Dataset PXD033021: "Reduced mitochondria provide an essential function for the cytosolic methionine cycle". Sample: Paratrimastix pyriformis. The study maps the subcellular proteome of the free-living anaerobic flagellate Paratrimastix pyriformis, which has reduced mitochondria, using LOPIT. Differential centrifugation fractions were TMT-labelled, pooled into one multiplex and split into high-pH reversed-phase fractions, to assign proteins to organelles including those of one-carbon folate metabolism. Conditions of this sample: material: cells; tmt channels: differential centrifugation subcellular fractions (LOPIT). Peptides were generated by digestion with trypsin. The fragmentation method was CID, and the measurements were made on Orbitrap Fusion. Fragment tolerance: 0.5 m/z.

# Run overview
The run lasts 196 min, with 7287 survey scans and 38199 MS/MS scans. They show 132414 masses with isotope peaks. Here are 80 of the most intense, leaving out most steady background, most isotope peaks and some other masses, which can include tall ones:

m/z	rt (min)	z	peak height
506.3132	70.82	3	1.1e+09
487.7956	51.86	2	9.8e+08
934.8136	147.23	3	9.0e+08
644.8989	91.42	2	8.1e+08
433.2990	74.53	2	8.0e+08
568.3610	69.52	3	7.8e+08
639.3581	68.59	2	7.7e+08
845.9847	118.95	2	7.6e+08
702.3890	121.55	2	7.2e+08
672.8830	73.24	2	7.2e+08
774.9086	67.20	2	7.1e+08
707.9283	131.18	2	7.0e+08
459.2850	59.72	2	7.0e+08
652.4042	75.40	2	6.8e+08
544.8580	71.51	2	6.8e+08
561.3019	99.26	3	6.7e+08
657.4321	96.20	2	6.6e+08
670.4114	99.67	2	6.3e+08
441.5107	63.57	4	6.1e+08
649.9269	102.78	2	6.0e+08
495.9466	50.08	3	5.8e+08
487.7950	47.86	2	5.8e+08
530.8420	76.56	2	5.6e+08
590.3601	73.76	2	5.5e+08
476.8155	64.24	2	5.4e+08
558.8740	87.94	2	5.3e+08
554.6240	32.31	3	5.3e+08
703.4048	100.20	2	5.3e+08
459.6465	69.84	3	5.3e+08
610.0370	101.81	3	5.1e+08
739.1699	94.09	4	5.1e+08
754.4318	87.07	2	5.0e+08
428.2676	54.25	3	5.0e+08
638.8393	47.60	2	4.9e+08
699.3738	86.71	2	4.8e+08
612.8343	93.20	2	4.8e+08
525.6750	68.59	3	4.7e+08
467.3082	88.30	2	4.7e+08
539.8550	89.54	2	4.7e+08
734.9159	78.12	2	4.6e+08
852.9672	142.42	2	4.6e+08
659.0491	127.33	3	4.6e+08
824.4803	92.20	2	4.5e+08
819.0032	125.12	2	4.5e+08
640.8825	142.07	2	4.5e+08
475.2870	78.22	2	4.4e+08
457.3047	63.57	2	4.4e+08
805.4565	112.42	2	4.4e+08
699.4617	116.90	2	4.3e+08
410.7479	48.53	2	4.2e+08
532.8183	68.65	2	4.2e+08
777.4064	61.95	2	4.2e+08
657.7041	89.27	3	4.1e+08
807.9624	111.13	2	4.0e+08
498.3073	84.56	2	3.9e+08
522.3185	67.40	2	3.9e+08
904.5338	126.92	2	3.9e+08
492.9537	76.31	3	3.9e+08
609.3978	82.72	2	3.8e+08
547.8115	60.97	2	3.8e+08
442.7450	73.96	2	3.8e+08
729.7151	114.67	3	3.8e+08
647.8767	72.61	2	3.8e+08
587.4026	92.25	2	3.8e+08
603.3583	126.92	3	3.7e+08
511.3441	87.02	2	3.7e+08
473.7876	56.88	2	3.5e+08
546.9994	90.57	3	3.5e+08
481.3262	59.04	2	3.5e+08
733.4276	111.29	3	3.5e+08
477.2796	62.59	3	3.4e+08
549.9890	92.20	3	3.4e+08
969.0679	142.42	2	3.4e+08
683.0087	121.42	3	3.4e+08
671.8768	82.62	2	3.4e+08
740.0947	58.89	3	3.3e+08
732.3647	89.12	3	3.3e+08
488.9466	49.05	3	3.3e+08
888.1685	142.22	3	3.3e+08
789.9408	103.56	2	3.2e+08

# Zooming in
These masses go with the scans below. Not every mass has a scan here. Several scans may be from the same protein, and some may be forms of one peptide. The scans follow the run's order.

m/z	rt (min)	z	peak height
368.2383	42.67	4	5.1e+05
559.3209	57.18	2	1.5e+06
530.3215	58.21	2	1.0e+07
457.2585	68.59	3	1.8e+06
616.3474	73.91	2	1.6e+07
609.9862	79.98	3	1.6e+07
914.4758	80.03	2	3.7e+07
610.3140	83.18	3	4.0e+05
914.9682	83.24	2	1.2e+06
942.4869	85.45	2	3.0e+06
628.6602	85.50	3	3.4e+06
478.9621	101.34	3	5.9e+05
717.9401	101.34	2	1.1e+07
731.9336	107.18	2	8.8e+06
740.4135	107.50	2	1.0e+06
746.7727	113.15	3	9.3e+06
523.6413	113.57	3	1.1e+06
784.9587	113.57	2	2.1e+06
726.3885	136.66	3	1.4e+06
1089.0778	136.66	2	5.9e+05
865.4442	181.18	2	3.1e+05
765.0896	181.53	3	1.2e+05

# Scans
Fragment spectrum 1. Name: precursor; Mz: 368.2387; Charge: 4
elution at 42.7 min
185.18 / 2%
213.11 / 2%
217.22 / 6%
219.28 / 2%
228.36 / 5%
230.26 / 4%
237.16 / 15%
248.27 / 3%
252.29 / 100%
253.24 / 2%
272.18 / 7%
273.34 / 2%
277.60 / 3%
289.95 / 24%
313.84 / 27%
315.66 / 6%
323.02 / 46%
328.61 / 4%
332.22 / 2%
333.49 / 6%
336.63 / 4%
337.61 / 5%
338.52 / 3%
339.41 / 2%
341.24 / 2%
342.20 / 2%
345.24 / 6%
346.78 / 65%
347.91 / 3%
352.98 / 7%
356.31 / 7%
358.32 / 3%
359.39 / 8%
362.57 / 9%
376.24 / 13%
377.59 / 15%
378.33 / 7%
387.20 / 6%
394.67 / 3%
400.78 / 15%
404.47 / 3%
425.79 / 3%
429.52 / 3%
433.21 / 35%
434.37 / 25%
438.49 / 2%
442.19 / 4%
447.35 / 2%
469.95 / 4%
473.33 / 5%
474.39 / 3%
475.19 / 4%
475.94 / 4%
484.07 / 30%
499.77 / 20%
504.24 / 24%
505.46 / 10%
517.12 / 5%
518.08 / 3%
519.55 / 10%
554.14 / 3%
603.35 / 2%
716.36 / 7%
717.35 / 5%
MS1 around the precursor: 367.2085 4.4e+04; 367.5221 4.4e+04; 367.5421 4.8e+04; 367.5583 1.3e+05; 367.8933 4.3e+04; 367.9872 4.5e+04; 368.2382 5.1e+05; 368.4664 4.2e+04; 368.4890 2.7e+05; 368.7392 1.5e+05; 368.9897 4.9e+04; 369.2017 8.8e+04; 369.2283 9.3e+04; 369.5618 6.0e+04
Interpreted peaks: y1 376.24; y2 433.21; y3 504.24; y4 603.35; y5 716.36; y8^3 362.57; b4^2 377.59; b4^3 252.29; b5^3 289.95; b6^2 484.07; b6^3 323.02; b7^2 519.55; b7^3 346.78
Candidate sequences: {"(+229.16)-RRPDIVAGK(+229.16)": 0.99}

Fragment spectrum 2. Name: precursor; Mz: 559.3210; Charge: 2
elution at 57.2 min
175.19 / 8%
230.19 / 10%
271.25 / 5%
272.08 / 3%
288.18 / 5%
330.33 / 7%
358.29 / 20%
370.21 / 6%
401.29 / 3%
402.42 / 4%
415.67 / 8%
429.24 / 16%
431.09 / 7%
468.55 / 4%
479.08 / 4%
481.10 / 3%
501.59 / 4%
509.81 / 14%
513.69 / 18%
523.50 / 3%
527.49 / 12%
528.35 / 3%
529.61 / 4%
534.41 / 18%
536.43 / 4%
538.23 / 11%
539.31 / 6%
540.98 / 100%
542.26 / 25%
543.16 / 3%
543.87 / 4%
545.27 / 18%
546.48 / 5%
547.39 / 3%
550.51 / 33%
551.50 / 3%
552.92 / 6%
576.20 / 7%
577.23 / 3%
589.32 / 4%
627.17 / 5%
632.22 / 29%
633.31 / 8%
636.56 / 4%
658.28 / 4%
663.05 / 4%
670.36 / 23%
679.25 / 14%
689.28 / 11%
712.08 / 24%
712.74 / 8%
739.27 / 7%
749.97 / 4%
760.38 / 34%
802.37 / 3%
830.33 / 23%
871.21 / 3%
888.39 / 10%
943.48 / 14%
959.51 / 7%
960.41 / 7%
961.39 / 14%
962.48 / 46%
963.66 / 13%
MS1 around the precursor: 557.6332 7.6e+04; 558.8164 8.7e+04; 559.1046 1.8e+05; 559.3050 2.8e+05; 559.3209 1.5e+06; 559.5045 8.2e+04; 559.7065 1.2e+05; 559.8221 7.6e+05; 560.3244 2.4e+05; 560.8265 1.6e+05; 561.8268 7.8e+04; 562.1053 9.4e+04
Interpreted peaks: y1 175.19; y2 288.18; y4 576.20; y5 689.28; y6 760.38; b1 358.29; b2 429.24; b3 542.26; b4 670.36; b5 830.33; b6 943.48; y3-17 431.09; a1 330.33; a2 401.29; a5 802.37; prec-18^2 550.51; b3 13C 543.16; y4 13C 577.23
Candidate sequences: {"(+229.16)-QALQC(+57.02)LR": 0.99}

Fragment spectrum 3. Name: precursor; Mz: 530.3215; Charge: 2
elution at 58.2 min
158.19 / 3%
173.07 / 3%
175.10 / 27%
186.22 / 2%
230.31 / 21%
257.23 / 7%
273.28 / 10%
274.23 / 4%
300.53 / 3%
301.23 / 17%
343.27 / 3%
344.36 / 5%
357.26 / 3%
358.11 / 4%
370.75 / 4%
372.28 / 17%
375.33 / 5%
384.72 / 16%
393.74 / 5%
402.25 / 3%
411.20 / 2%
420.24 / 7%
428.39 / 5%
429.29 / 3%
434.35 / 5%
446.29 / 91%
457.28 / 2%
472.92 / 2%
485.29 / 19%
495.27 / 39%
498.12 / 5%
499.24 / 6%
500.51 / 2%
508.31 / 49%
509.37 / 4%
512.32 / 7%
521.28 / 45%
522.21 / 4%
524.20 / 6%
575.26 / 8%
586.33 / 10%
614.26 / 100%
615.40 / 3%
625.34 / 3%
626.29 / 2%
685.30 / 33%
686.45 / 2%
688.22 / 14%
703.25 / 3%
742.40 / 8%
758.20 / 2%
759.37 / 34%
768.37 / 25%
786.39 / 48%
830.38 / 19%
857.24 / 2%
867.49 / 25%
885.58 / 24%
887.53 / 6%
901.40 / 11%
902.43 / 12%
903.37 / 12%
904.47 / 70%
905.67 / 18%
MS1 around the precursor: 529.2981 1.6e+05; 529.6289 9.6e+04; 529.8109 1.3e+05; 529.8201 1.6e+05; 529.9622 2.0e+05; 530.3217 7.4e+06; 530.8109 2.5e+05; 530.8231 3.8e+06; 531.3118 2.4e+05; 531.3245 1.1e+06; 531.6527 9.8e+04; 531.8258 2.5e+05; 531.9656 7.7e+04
Interpreted peaks: y1 175.10; y3 375.33; y4 446.29; y5 575.26; y6 688.22; y7 759.37; b1 301.23; b2 372.28; b3 485.29; b4 614.26; b5 685.30; b6 786.39; b7 885.58; y3-18 357.26; y3-17 358.11; y7-17 742.40; b6-18 768.37; b7-18 867.49; a1 273.28; a2 344.36; a3 457.28; a4 586.33; prec-18^2 521.28; b4 13C 615.40; b5 13C 686.45
Candidate sequences: {"(+229.16)-AALEATVR": 0.99}

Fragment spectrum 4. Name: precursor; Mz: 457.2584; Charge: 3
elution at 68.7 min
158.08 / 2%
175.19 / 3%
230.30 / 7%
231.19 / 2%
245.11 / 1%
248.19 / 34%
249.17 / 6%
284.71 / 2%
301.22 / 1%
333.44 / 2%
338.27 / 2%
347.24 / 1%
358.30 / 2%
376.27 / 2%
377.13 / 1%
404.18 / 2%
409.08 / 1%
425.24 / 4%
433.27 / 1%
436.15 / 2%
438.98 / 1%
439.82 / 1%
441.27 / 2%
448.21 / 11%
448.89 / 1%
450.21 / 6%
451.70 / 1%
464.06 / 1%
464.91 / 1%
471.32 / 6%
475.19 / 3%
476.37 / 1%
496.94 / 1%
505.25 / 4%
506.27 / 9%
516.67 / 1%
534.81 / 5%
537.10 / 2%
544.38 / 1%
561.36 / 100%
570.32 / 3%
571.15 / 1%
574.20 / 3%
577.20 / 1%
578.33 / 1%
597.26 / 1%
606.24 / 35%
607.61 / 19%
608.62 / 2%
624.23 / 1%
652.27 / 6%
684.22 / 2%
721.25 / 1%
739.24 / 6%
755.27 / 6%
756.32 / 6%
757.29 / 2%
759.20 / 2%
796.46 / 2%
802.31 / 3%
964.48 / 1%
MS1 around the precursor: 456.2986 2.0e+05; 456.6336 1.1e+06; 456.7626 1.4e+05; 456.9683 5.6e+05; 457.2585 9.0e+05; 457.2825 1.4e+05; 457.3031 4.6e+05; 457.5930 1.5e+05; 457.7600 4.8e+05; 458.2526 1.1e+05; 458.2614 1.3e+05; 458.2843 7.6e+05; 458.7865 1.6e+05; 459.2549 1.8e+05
Interpreted peaks: y1 175.19; y3 475.19; y4 574.20; y6 802.31; y7^2 450.21; y8^2 506.27; b2 471.32; b6^2 448.21; y3 13C 476.37
Candidate sequences: {"(+229.16)-QLPPMVHYR": 0.90}

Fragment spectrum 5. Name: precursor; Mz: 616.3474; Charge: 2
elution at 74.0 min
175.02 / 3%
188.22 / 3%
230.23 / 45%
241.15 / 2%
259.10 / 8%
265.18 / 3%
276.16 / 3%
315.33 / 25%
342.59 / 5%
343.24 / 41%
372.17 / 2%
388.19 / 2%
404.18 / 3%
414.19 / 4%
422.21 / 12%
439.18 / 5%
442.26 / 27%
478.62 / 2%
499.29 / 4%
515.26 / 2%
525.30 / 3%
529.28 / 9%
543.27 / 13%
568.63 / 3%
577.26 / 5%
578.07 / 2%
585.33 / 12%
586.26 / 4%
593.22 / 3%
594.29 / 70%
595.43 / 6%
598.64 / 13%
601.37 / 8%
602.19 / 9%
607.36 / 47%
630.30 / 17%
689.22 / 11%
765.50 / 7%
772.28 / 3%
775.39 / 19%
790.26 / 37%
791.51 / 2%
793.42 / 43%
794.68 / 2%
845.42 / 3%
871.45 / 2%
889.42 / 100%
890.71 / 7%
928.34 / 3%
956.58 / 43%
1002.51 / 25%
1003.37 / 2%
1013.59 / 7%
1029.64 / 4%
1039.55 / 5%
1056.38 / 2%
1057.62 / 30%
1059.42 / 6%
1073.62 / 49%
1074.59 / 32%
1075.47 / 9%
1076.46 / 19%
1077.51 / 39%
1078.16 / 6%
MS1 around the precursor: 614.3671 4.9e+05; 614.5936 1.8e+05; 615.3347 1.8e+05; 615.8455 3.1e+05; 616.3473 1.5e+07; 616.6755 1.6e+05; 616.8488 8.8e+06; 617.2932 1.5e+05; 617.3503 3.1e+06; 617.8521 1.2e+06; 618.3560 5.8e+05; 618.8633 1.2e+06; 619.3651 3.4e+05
Interpreted peaks: y1 175.02; y2 276.16; y3 439.18; y4 602.19; y5 689.22; y6 790.26; y7 889.42; b1 343.24; b2 442.26; b3 543.27; b4 630.30; b5 793.42; b6 956.58; b7 1057.62; y2-17 259.10; y3-17 422.21; y6-18 772.28; y7-18 871.45; b3-18 525.30; b5-18 775.39; b7-18 1039.55; a1 315.33; a2 414.19; a3 515.26; a5 765.50; prec-18^2 607.36
Candidate sequences: {"(+229.16)-IVTSYYTR": 0.99}

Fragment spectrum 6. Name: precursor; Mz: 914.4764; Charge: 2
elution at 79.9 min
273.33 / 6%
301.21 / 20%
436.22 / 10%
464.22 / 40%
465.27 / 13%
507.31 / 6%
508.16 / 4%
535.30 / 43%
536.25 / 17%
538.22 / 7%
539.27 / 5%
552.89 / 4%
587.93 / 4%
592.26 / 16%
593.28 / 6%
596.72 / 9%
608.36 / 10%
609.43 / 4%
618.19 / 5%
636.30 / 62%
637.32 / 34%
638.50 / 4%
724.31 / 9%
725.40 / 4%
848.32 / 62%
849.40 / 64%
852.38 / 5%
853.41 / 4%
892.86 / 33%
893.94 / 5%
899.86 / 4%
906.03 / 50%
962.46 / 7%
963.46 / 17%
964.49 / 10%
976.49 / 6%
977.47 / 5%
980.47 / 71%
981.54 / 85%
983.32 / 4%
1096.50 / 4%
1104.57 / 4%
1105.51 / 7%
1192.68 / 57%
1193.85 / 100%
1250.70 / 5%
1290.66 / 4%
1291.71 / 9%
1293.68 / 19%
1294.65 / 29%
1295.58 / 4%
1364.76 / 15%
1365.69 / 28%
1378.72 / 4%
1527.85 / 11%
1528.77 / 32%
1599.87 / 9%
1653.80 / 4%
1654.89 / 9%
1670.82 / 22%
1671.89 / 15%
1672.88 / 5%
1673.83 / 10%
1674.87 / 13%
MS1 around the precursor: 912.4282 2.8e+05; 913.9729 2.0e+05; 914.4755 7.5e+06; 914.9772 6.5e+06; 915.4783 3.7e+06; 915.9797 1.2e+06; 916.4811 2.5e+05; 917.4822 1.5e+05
Interpreted peaks: y4 538.22; y6 724.31; y7 852.38; y8 980.47; y10 1192.68; y10^2 596.72; y11 1293.68; y12 1364.76; y13 1527.85; b1 301.21; b2 464.22; b3 535.30; b4 636.30; b6 848.32; b7 976.49; b8 1104.57; b10 1290.66; b13 1653.80; y8-18 962.46; y8-17 963.46; y10-18^2 587.93; b4-18 618.19; a1 273.33; a2 436.22; a3 507.31; a4 608.36; b2 13C 465.27; b3 13C 536.25; y6 13C 725.40; y8-17 13C 964.49; b7 13C 977.47
Candidate sequences: {"(+229.16)-AYATPDQQSVSIYR": 0.99}

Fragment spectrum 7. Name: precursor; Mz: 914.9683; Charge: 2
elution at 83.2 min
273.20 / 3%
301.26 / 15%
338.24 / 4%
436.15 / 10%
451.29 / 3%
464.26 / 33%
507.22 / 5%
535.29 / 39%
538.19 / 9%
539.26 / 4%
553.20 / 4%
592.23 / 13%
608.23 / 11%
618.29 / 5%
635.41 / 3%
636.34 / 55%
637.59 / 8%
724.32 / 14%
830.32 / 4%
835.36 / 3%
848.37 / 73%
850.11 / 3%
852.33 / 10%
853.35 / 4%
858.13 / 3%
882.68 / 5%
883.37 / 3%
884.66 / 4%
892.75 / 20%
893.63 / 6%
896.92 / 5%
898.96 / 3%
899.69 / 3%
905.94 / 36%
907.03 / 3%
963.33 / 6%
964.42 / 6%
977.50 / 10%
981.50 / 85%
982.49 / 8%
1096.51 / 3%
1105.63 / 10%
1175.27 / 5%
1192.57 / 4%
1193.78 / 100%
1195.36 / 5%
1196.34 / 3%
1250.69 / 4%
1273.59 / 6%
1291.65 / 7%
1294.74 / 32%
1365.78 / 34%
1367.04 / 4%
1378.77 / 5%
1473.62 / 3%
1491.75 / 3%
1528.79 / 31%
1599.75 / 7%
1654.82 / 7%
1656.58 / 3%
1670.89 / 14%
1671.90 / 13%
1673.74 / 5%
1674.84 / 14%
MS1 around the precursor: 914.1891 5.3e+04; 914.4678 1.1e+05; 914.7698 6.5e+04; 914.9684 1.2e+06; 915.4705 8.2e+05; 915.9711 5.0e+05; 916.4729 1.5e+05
Against scan 6, this peptide measures about 0.98 Da heavier. Shared peaks include scan 6's b1, b2, b3, b4, b6, y4, y6 and y7.
Interpreted peaks: y2 338.24; y3 451.29; y4 538.19; y6 724.32; y7 852.33; y8 981.50; y9 1096.51; y10 1193.78; y11 1294.74; y12 1365.78; y13 1528.79; b1 301.26; b2 464.26; b3 535.29; b4 636.34; b6 848.37; b7 977.50; b8 1105.63; b9 1192.57; b10 1291.65; b11 1378.77; b12 1491.75; b13 1654.82; y7-17 835.36; y8-17 964.42; b4-18 618.29; b6-18 830.32; b10-18 1273.59; b12-18 1473.62; a1 273.20; a2 436.15; a3 507.22; a4 608.23; prec-18^2 905.94; y4 13C 539.26; y7 13C 853.35; y8 13C 982.49
Candidate sequences: {"(+229.16)-AYATPDQ(+0.98)QSVSIYR": 0.90, "(+229.16)-AYATPDQQ(+0.98)SVSIYR": 0.05}
These differ only in where the modification sits.

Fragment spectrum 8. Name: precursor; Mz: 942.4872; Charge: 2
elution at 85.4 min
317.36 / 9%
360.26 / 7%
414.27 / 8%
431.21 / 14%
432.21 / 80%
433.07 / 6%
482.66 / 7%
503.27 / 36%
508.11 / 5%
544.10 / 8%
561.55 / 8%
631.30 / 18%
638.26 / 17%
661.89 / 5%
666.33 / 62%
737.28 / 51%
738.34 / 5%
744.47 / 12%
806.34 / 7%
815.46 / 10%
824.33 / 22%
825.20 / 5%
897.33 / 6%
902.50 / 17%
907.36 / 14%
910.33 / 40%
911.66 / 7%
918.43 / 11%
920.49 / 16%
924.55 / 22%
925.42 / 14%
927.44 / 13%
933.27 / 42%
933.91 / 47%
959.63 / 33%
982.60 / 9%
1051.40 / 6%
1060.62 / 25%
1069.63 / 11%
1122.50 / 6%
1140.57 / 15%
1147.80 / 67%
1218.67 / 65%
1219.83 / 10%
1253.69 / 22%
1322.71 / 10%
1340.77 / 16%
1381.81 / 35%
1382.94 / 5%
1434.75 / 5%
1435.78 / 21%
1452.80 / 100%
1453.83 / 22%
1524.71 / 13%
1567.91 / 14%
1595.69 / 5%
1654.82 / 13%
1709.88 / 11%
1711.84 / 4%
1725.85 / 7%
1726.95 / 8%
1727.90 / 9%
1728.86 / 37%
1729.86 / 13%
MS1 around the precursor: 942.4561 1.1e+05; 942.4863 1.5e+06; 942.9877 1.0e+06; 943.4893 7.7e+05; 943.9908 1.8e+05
Interpreted peaks: y3 360.26; y4 431.21; y6 631.30; y7 744.47; y8 815.46; y9 902.50; y10 959.63; y11 1060.62; y12 1147.80; y13 1218.67; y14 1381.81; y15 1452.80; y16 1567.91; b1 317.36; b2 432.21; b3 503.27; b4 666.33; b5 737.28; b6 824.33; b8 982.60; b9 1069.63; b10 1140.57; b11 1253.69; b12 1340.77; b14 1524.71; b15 1595.69; b16 1709.88; y15-18 1434.75; b6-18 806.34; b7-18 907.36; b9-18 1051.40; b10-18 1122.50; b12-18 1322.71; b2-18 or y4-17 414.27; b13-18 or y15-17 1435.78; prec-18^2 933.91; b2 13C 433.07; b5 13C 738.34; b6 13C 825.20; y13 13C 1219.83; y14 13C 1382.94
Candidate sequences: {"(+229.16)-SDAYASTGSALSIAANR": 0.99}

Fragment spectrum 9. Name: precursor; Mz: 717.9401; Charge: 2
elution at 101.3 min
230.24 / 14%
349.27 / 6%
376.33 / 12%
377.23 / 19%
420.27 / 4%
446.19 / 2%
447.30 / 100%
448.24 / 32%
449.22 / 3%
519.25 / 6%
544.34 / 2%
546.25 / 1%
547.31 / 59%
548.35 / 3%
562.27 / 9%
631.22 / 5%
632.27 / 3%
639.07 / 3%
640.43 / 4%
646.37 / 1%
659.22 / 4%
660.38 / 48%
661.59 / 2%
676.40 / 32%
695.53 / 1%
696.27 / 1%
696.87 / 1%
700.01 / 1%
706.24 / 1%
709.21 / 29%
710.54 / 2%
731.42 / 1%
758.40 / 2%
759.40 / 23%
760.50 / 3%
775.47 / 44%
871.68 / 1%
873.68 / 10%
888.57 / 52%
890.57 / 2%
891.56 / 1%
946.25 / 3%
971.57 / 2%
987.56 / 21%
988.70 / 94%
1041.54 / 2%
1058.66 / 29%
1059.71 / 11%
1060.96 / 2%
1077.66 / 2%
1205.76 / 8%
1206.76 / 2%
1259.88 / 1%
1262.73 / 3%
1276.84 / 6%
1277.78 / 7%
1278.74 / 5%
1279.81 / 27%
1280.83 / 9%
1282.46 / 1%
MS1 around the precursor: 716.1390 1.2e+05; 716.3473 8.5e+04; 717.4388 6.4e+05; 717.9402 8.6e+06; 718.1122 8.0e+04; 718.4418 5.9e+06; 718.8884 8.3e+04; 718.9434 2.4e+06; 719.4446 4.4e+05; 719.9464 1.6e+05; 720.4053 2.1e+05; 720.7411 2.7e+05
Interpreted peaks: y1 376.33; y2 447.30; y3 562.27; y4 676.40; y5 775.47; y6 888.57; y7 987.56; y8 1058.66; b1 377.23; b3 547.31; b4 660.38; b5 759.40; b6 873.68; b7 988.70; a1 349.27; a2 420.27; a3 519.25; prec-18^2 709.21; b3 13C 548.35; b5 13C 760.50; y8 13C 1059.71
Candidate sequences: {"(+229.16)-FAVIVNDAK(+229.16)": 0.99}

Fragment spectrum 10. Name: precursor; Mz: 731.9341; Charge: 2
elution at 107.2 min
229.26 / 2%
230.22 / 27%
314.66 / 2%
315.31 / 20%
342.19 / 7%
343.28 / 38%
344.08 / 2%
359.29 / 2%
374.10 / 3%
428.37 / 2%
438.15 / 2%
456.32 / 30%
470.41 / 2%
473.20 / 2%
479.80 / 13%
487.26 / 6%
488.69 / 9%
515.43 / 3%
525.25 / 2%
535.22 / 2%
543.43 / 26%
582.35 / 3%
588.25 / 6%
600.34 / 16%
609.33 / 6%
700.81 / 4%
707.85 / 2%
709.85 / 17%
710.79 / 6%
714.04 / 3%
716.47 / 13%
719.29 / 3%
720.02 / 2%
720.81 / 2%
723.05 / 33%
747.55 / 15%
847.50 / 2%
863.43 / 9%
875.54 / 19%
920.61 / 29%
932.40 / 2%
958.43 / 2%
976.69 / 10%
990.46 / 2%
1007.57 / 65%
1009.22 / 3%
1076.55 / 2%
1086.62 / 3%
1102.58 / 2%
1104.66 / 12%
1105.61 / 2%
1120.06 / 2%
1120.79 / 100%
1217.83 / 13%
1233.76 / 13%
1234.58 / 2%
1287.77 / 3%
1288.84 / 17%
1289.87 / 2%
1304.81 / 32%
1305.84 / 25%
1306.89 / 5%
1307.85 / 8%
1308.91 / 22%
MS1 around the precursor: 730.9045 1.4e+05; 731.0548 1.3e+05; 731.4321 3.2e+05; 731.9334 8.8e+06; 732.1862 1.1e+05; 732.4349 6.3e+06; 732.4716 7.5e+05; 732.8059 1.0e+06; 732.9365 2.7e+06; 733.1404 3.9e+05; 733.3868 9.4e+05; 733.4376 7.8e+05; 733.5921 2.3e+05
Interpreted peaks: y3 359.29; y4 487.26; y6 716.47; y7 863.43; y8 920.61; y9 1007.57; y10 1120.79; b1 343.28; b2 456.32; b3 543.43; b4 600.34; b5 747.55; b6 875.54; b7 976.69; b8 1104.66; b9 1217.83; b10 1288.84; y2-17 229.26; y3-17 342.19; y10-18 1102.58; b4-18 582.35; b8-18 1086.62; a1 315.31; a2 428.37; a3 515.43; prec-18^2 723.05; b8 13C 1105.61; b10 13C 1289.87
Candidate sequences: {"(+229.16)-ILSGFQTQLAR": 0.99}

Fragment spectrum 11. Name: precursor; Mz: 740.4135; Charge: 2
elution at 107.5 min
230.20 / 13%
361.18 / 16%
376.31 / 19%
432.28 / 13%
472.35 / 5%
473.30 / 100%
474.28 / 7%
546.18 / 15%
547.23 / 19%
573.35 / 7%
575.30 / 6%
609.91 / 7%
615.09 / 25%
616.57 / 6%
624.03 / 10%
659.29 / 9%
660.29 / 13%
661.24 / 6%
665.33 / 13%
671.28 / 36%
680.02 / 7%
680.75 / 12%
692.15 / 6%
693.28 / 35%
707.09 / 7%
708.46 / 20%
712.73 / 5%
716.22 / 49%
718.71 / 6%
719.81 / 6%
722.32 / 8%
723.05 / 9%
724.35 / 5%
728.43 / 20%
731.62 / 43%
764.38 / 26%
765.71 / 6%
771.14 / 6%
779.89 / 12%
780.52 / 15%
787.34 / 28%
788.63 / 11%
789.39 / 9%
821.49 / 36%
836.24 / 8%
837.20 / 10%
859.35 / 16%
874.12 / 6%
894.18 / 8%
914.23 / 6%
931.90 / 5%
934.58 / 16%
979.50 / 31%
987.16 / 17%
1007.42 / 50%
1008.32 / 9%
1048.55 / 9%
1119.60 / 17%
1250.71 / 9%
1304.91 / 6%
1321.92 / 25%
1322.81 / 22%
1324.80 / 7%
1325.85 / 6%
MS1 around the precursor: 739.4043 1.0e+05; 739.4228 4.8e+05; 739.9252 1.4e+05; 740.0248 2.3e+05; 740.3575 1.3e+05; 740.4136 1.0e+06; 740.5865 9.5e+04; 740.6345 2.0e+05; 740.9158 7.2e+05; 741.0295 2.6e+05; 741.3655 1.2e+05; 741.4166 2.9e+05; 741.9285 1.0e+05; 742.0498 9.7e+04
Interpreted peaks: y1 376.31; y2 473.30; y3 659.29; y4 716.22; y5 787.34; y6 934.58; y7 1048.55; y8 1119.60; b1 361.18; b2 432.28; b3 546.18; b4 693.28; b5 764.38; b6 821.49; b7 1007.42; a4 665.33; prec-18^2 731.62; y2 13C 474.28; b7 13C 1008.32
Candidate sequences: {"(+229.16)-MANFAGWPK(+229.16)": 0.99}

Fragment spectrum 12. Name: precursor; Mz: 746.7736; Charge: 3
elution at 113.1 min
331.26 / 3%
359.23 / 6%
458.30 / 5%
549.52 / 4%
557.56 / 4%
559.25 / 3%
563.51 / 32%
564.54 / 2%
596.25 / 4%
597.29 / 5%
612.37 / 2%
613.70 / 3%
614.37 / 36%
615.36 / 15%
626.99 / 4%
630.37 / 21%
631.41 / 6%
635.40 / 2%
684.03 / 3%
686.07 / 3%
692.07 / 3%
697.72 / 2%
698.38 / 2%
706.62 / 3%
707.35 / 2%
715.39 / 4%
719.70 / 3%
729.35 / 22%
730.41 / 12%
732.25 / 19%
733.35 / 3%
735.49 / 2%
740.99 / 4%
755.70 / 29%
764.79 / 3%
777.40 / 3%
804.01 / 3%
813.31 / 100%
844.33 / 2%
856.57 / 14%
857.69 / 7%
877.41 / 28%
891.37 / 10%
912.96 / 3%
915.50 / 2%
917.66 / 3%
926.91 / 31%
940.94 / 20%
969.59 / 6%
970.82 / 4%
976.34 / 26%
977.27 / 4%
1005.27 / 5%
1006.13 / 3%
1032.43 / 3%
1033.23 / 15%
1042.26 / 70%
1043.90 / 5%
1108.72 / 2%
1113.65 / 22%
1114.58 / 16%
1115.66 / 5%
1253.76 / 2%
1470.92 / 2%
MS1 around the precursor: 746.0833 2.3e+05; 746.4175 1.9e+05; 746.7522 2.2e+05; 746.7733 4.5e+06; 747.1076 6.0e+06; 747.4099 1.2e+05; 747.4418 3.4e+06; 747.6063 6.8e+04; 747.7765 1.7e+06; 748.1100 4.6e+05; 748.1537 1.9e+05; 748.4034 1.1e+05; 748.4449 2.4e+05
Interpreted peaks: y5 614.37; y6 729.35; y7 844.33; y8 915.50; y10 1113.65; y11^2 635.40; y12^2 692.07; y16^2 891.37; y17^2 940.94; b1 359.23; b2 458.30; b3 559.25; b4 630.37; b6 856.57; b7 969.59; b8^2 563.51; b12^2 755.70; b13^2 813.31; b14^2 877.41; b15^2 926.91; b16^2 976.34; b8-17 1108.72; b13-18^2 804.01; a1 331.26; y5 13C 615.36; b4 13C 631.41; y6 13C 730.41; b6 13C 857.69; y10 13C 1114.58
Candidate sequences: {"(+229.16)-EVTALLIRPTADDQVVLR": 0.99}

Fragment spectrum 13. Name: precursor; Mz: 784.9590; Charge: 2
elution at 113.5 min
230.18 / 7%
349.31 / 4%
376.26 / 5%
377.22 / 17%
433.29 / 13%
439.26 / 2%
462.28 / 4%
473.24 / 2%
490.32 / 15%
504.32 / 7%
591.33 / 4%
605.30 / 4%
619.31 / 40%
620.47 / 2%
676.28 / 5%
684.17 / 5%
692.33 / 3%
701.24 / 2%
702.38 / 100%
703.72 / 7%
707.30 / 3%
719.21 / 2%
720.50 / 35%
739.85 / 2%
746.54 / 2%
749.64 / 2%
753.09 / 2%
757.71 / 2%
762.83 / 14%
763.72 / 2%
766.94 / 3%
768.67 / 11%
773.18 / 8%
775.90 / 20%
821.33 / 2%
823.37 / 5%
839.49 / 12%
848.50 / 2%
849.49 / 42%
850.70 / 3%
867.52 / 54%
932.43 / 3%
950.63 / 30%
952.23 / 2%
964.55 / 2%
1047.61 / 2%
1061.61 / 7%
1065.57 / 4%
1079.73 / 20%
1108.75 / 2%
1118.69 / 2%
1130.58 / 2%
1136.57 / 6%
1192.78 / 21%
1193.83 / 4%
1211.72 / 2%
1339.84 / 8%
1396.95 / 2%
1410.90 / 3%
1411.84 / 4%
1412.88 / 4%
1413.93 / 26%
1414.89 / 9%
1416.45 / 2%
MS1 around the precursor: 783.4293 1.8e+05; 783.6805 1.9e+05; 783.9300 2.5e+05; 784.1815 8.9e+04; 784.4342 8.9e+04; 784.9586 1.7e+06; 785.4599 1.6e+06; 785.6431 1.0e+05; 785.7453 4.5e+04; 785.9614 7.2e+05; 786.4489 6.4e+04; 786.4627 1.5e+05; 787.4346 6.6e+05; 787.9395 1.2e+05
Interpreted peaks: y1 376.26; y2 433.29; y3 504.32; y4 605.30; y5 702.38; y6 849.49; y7 950.63; y8 1079.73; y9 1192.78; b1 377.22; b2 490.32; b3 619.31; b4 720.50; b5 867.52; b6 964.55; b7 1065.57; b8 1136.57; y8-18 1061.61; b7-18 1047.61; a1 349.31; a2 462.28; a3 591.33; a4 692.33; a5 839.49; prec-18^2 775.90; b3 13C 620.47; y9 13C 1193.83
Candidate sequences: {"(+229.16)-FLETFPTAGK(+229.16)": 0.99}

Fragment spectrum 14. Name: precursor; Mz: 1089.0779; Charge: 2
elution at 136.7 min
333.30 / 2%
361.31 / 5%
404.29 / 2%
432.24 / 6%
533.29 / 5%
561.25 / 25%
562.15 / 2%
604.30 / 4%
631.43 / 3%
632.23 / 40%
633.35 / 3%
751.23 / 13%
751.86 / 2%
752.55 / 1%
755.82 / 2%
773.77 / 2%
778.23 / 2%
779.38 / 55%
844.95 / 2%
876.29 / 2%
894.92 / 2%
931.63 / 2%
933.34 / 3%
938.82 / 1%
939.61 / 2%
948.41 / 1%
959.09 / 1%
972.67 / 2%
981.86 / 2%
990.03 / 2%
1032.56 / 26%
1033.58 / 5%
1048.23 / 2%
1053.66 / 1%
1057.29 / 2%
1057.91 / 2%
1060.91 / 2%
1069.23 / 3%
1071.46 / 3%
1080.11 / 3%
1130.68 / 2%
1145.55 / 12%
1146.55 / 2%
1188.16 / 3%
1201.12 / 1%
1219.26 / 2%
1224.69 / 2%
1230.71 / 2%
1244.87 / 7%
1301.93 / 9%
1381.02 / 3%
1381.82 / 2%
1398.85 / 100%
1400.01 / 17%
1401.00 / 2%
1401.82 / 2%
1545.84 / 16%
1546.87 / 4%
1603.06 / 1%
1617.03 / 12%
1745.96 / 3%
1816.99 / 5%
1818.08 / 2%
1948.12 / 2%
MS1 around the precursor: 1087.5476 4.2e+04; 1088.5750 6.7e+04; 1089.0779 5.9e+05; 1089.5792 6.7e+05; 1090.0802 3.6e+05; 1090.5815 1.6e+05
Interpreted peaks: y9 931.63; y10 1032.56; y12 1244.87; y13 1301.93; y14 1398.85; y15 1545.84; y16 1617.03; y17 1745.96; y18 1816.99; b1 361.31; b2 432.24; b3 561.25; b4 632.23; b5 779.38; b6 876.29; b7 933.34; b9 1145.55; y11-17 1130.68; a2 404.29; a3 533.29; a4 604.30; a5 751.23; prec-18^2 1080.11; b3 13C 562.15; b4 13C 633.35; y10 13C 1033.58; b9 13C 1146.55; y14 13C 1400.01; y15 13C 1546.87; y18 13C 1818.08
Candidate sequences: {"(+229.16)-MAEAFPGPDTSSLSLGLVR": 0.99}

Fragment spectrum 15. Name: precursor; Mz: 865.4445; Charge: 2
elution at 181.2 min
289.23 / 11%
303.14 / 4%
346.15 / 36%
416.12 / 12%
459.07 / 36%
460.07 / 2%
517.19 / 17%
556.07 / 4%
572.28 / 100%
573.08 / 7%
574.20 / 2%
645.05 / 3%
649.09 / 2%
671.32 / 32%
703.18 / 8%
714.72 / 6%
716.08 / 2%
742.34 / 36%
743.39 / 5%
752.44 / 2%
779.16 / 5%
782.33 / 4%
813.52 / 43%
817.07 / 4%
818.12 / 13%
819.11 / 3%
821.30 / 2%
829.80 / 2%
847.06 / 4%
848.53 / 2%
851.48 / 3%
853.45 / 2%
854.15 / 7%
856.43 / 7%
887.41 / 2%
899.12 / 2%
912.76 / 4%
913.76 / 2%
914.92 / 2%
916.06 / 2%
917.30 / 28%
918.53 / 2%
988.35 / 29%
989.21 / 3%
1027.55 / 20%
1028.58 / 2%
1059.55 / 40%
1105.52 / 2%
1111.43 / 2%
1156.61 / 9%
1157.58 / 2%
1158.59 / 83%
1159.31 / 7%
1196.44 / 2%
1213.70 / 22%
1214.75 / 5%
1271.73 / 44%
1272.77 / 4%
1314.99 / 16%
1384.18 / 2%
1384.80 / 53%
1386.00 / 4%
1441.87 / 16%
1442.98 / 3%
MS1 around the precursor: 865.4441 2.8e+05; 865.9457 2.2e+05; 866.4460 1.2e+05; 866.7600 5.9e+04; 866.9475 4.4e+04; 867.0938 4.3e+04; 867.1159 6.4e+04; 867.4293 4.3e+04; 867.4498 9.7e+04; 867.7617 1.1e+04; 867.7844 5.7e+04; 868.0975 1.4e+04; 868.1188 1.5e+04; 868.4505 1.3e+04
Interpreted peaks: y3 289.23; y4 346.15; y5 459.07; y6 572.28; y7 671.32; y8 742.34; y9 813.52; y11 1027.55; y12 1156.61; y13 1213.70; y14 1314.99; b2 303.14; b3 416.12; b4 517.19; b6 703.18; b7 818.12; b8 917.30; b9 988.35; b10 1059.55; b11 1158.59; b12 1271.73; b13 1384.80; b14 1441.87; b5-18 556.07; prec-18^2 856.43; y5 13C 460.07; y6 13C 573.08; y8 13C 743.39; b7 13C 819.11; b9 13C 989.21; y11 13C 1028.58; y12 13C 1157.58; y13 13C 1214.75; b12 13C 1272.77; b13 13C 1386.00; b14 13C 1442.98
Candidate sequences: {"(+42.01)-MEITGEDVAAVILGGGR": 0.99}

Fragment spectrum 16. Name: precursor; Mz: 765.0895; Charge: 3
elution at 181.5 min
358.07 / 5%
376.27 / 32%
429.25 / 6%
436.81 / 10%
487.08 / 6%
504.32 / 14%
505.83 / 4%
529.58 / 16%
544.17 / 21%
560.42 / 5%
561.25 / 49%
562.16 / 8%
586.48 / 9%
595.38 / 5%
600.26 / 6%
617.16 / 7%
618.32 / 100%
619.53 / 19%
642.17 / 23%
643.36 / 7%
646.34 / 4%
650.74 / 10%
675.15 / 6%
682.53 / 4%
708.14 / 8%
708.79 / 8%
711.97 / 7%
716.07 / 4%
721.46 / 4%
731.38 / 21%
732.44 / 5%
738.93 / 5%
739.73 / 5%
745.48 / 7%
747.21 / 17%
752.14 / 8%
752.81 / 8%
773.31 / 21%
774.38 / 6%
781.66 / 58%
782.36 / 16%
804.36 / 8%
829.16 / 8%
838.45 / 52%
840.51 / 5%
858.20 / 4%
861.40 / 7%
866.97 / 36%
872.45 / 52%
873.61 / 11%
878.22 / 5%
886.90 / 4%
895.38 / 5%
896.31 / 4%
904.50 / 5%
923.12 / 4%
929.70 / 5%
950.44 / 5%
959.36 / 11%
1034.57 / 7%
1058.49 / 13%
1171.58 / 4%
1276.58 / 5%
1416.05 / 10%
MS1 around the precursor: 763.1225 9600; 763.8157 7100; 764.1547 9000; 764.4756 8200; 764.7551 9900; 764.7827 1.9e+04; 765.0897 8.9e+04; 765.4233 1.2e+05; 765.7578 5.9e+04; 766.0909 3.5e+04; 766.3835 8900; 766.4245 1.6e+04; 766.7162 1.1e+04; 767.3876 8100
Interpreted peaks: y1 376.27; y2 504.32; y3 561.25; y4 618.32; y5 731.38; b5 773.31; b6 872.45; b6^2 436.81; b8 1058.49; b8^2 529.58; b9 1171.58; b9^2 586.48; b10^2 650.74; b11^2 708.79; b12^2 781.66; b13^2 838.45; b14^2 866.97; b15^2 895.38; b16^2 959.36; y4-18 600.26; y6-17 861.40; b16-18^2 950.44; y3 13C 562.16; y5 13C 732.44; b5 13C 774.38; b6 13C 873.61
Candidate sequences: {"(+229.16)-DALIMVGELEDFLGGQK(+229.16)": 0.99}

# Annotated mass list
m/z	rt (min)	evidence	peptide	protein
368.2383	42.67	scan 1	(+229.16)-RRPDIVAGK(+229.16)	glucose-1-phosphate adenylyltransferase (A0ABQ8U9J9)
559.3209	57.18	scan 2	(+229.16)-QALQC(+57.02)LR	Cleavage stimulation factor subunit 3 (A0ABQ8UV28)
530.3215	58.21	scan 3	(+229.16)-AALEATVR	6-deoxyerythronolide-B synthase EryA1 (A0ABQ8UUU9)
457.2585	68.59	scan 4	(+229.16)-QLPPMVHYR	6-deoxyerythronolide-B synthase EryA1 (A0ABQ8UUU9)
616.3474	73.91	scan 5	(+229.16)-IVTSYYTR	Uncharacterized protein (A0ABQ8UTF4)
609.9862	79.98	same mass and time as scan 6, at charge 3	(+229.16)-AYATPDQQSVSIYR	Uncharacterized protein (A0ABQ8UTF4)
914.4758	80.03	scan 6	(+229.16)-AYATPDQQSVSIYR	Uncharacterized protein (A0ABQ8UTF4)
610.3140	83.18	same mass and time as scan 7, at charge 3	(+229.16)-AYATPDQ(+0.98)QSVSIYR (site uncertain)	Uncharacterized protein (A0ABQ8UTF4)
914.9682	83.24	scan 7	(+229.16)-AYATPDQ(+0.98)QSVSIYR (site uncertain)	Uncharacterized protein (A0ABQ8UTF4)
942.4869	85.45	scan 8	(+229.16)-SDAYASTGSALSIAANR	6-deoxyerythronolide-B synthase EryA1 (A0ABQ8UUU9)
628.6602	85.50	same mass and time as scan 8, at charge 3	(+229.16)-SDAYASTGSALSIAANR	6-deoxyerythronolide-B synthase EryA1 (A0ABQ8UUU9)
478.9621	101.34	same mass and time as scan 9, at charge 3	(+229.16)-FAVIVNDAK(+229.16)	6-deoxyerythronolide-B synthase EryA1 (A0ABQ8UUU9)
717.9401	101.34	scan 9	(+229.16)-FAVIVNDAK(+229.16)	6-deoxyerythronolide-B synthase EryA1 (A0ABQ8UUU9)
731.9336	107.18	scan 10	(+229.16)-ILSGFQTQLAR	Uncharacterized protein (A0ABQ8UTF4)
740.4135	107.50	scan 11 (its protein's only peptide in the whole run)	(+229.16)-MANFAGWPK(+229.16)	Ceramide synthase 6 (A0ABQ8UNU2) (rests on one peptide)
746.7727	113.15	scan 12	(+229.16)-EVTALLIRPTADDQVVLR	6-deoxyerythronolide-B synthase EryA1 (A0ABQ8UUU9)
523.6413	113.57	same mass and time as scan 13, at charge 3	(+229.16)-FLETFPTAGK(+229.16)	Cleavage stimulation factor subunit 3 (A0ABQ8UV28)
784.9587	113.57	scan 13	(+229.16)-FLETFPTAGK(+229.16)	Cleavage stimulation factor subunit 3 (A0ABQ8UV28)
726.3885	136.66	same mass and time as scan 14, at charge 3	(+229.16)-MAEAFPGPDTSSLSLGLVR	Cleavage stimulation factor subunit 3 (A0ABQ8UV28)
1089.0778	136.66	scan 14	(+229.16)-MAEAFPGPDTSSLSLGLVR	Cleavage stimulation factor subunit 3 (A0ABQ8UV28)
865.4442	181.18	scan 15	(+42.01)-MEITGEDVAAVILGGGR	glucose-1-phosphate adenylyltransferase (A0ABQ8U9J9)
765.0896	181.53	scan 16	(+229.16)-DALIMVGELEDFLGGQK(+229.16)	6-deoxyerythronolide-B synthase EryA1 (A0ABQ8UUU9)

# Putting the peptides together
- Scans 1 and 15: 2 peptides of glucose-1-phosphate adenylyltransferase (PAPYR_8959, A0ABQ8U9J9). These scans cover residues 1-17 and 114-122 of its 747 residues.
- Scans 2, 13 and 14: 3 peptides of Cleavage stimulation factor subunit 3 (PAPYR_179, A0ABQ8UV28). These scans cover residues 51-60, 358-364 and 728-746 of its 981 residues.
- Scans 3, 4, 8, 9, 12 and 16: 6 peptides of 6-deoxyerythronolide-B synthase EryA1 (PAPYR_2110, A0ABQ8UUU9). These scans cover residues 121-129, 669-685, 878-894, 1201-1209, 1290-1297 and 1990-2007 of its 6229 residues.
- Scans 5, 6, 7 and 10: 3 peptides of Uncharacterized protein (PAPYR_1050, A0ABQ8UTF4). These scans cover residues 50-60, 105-118 and 187-194 of its 247 residues.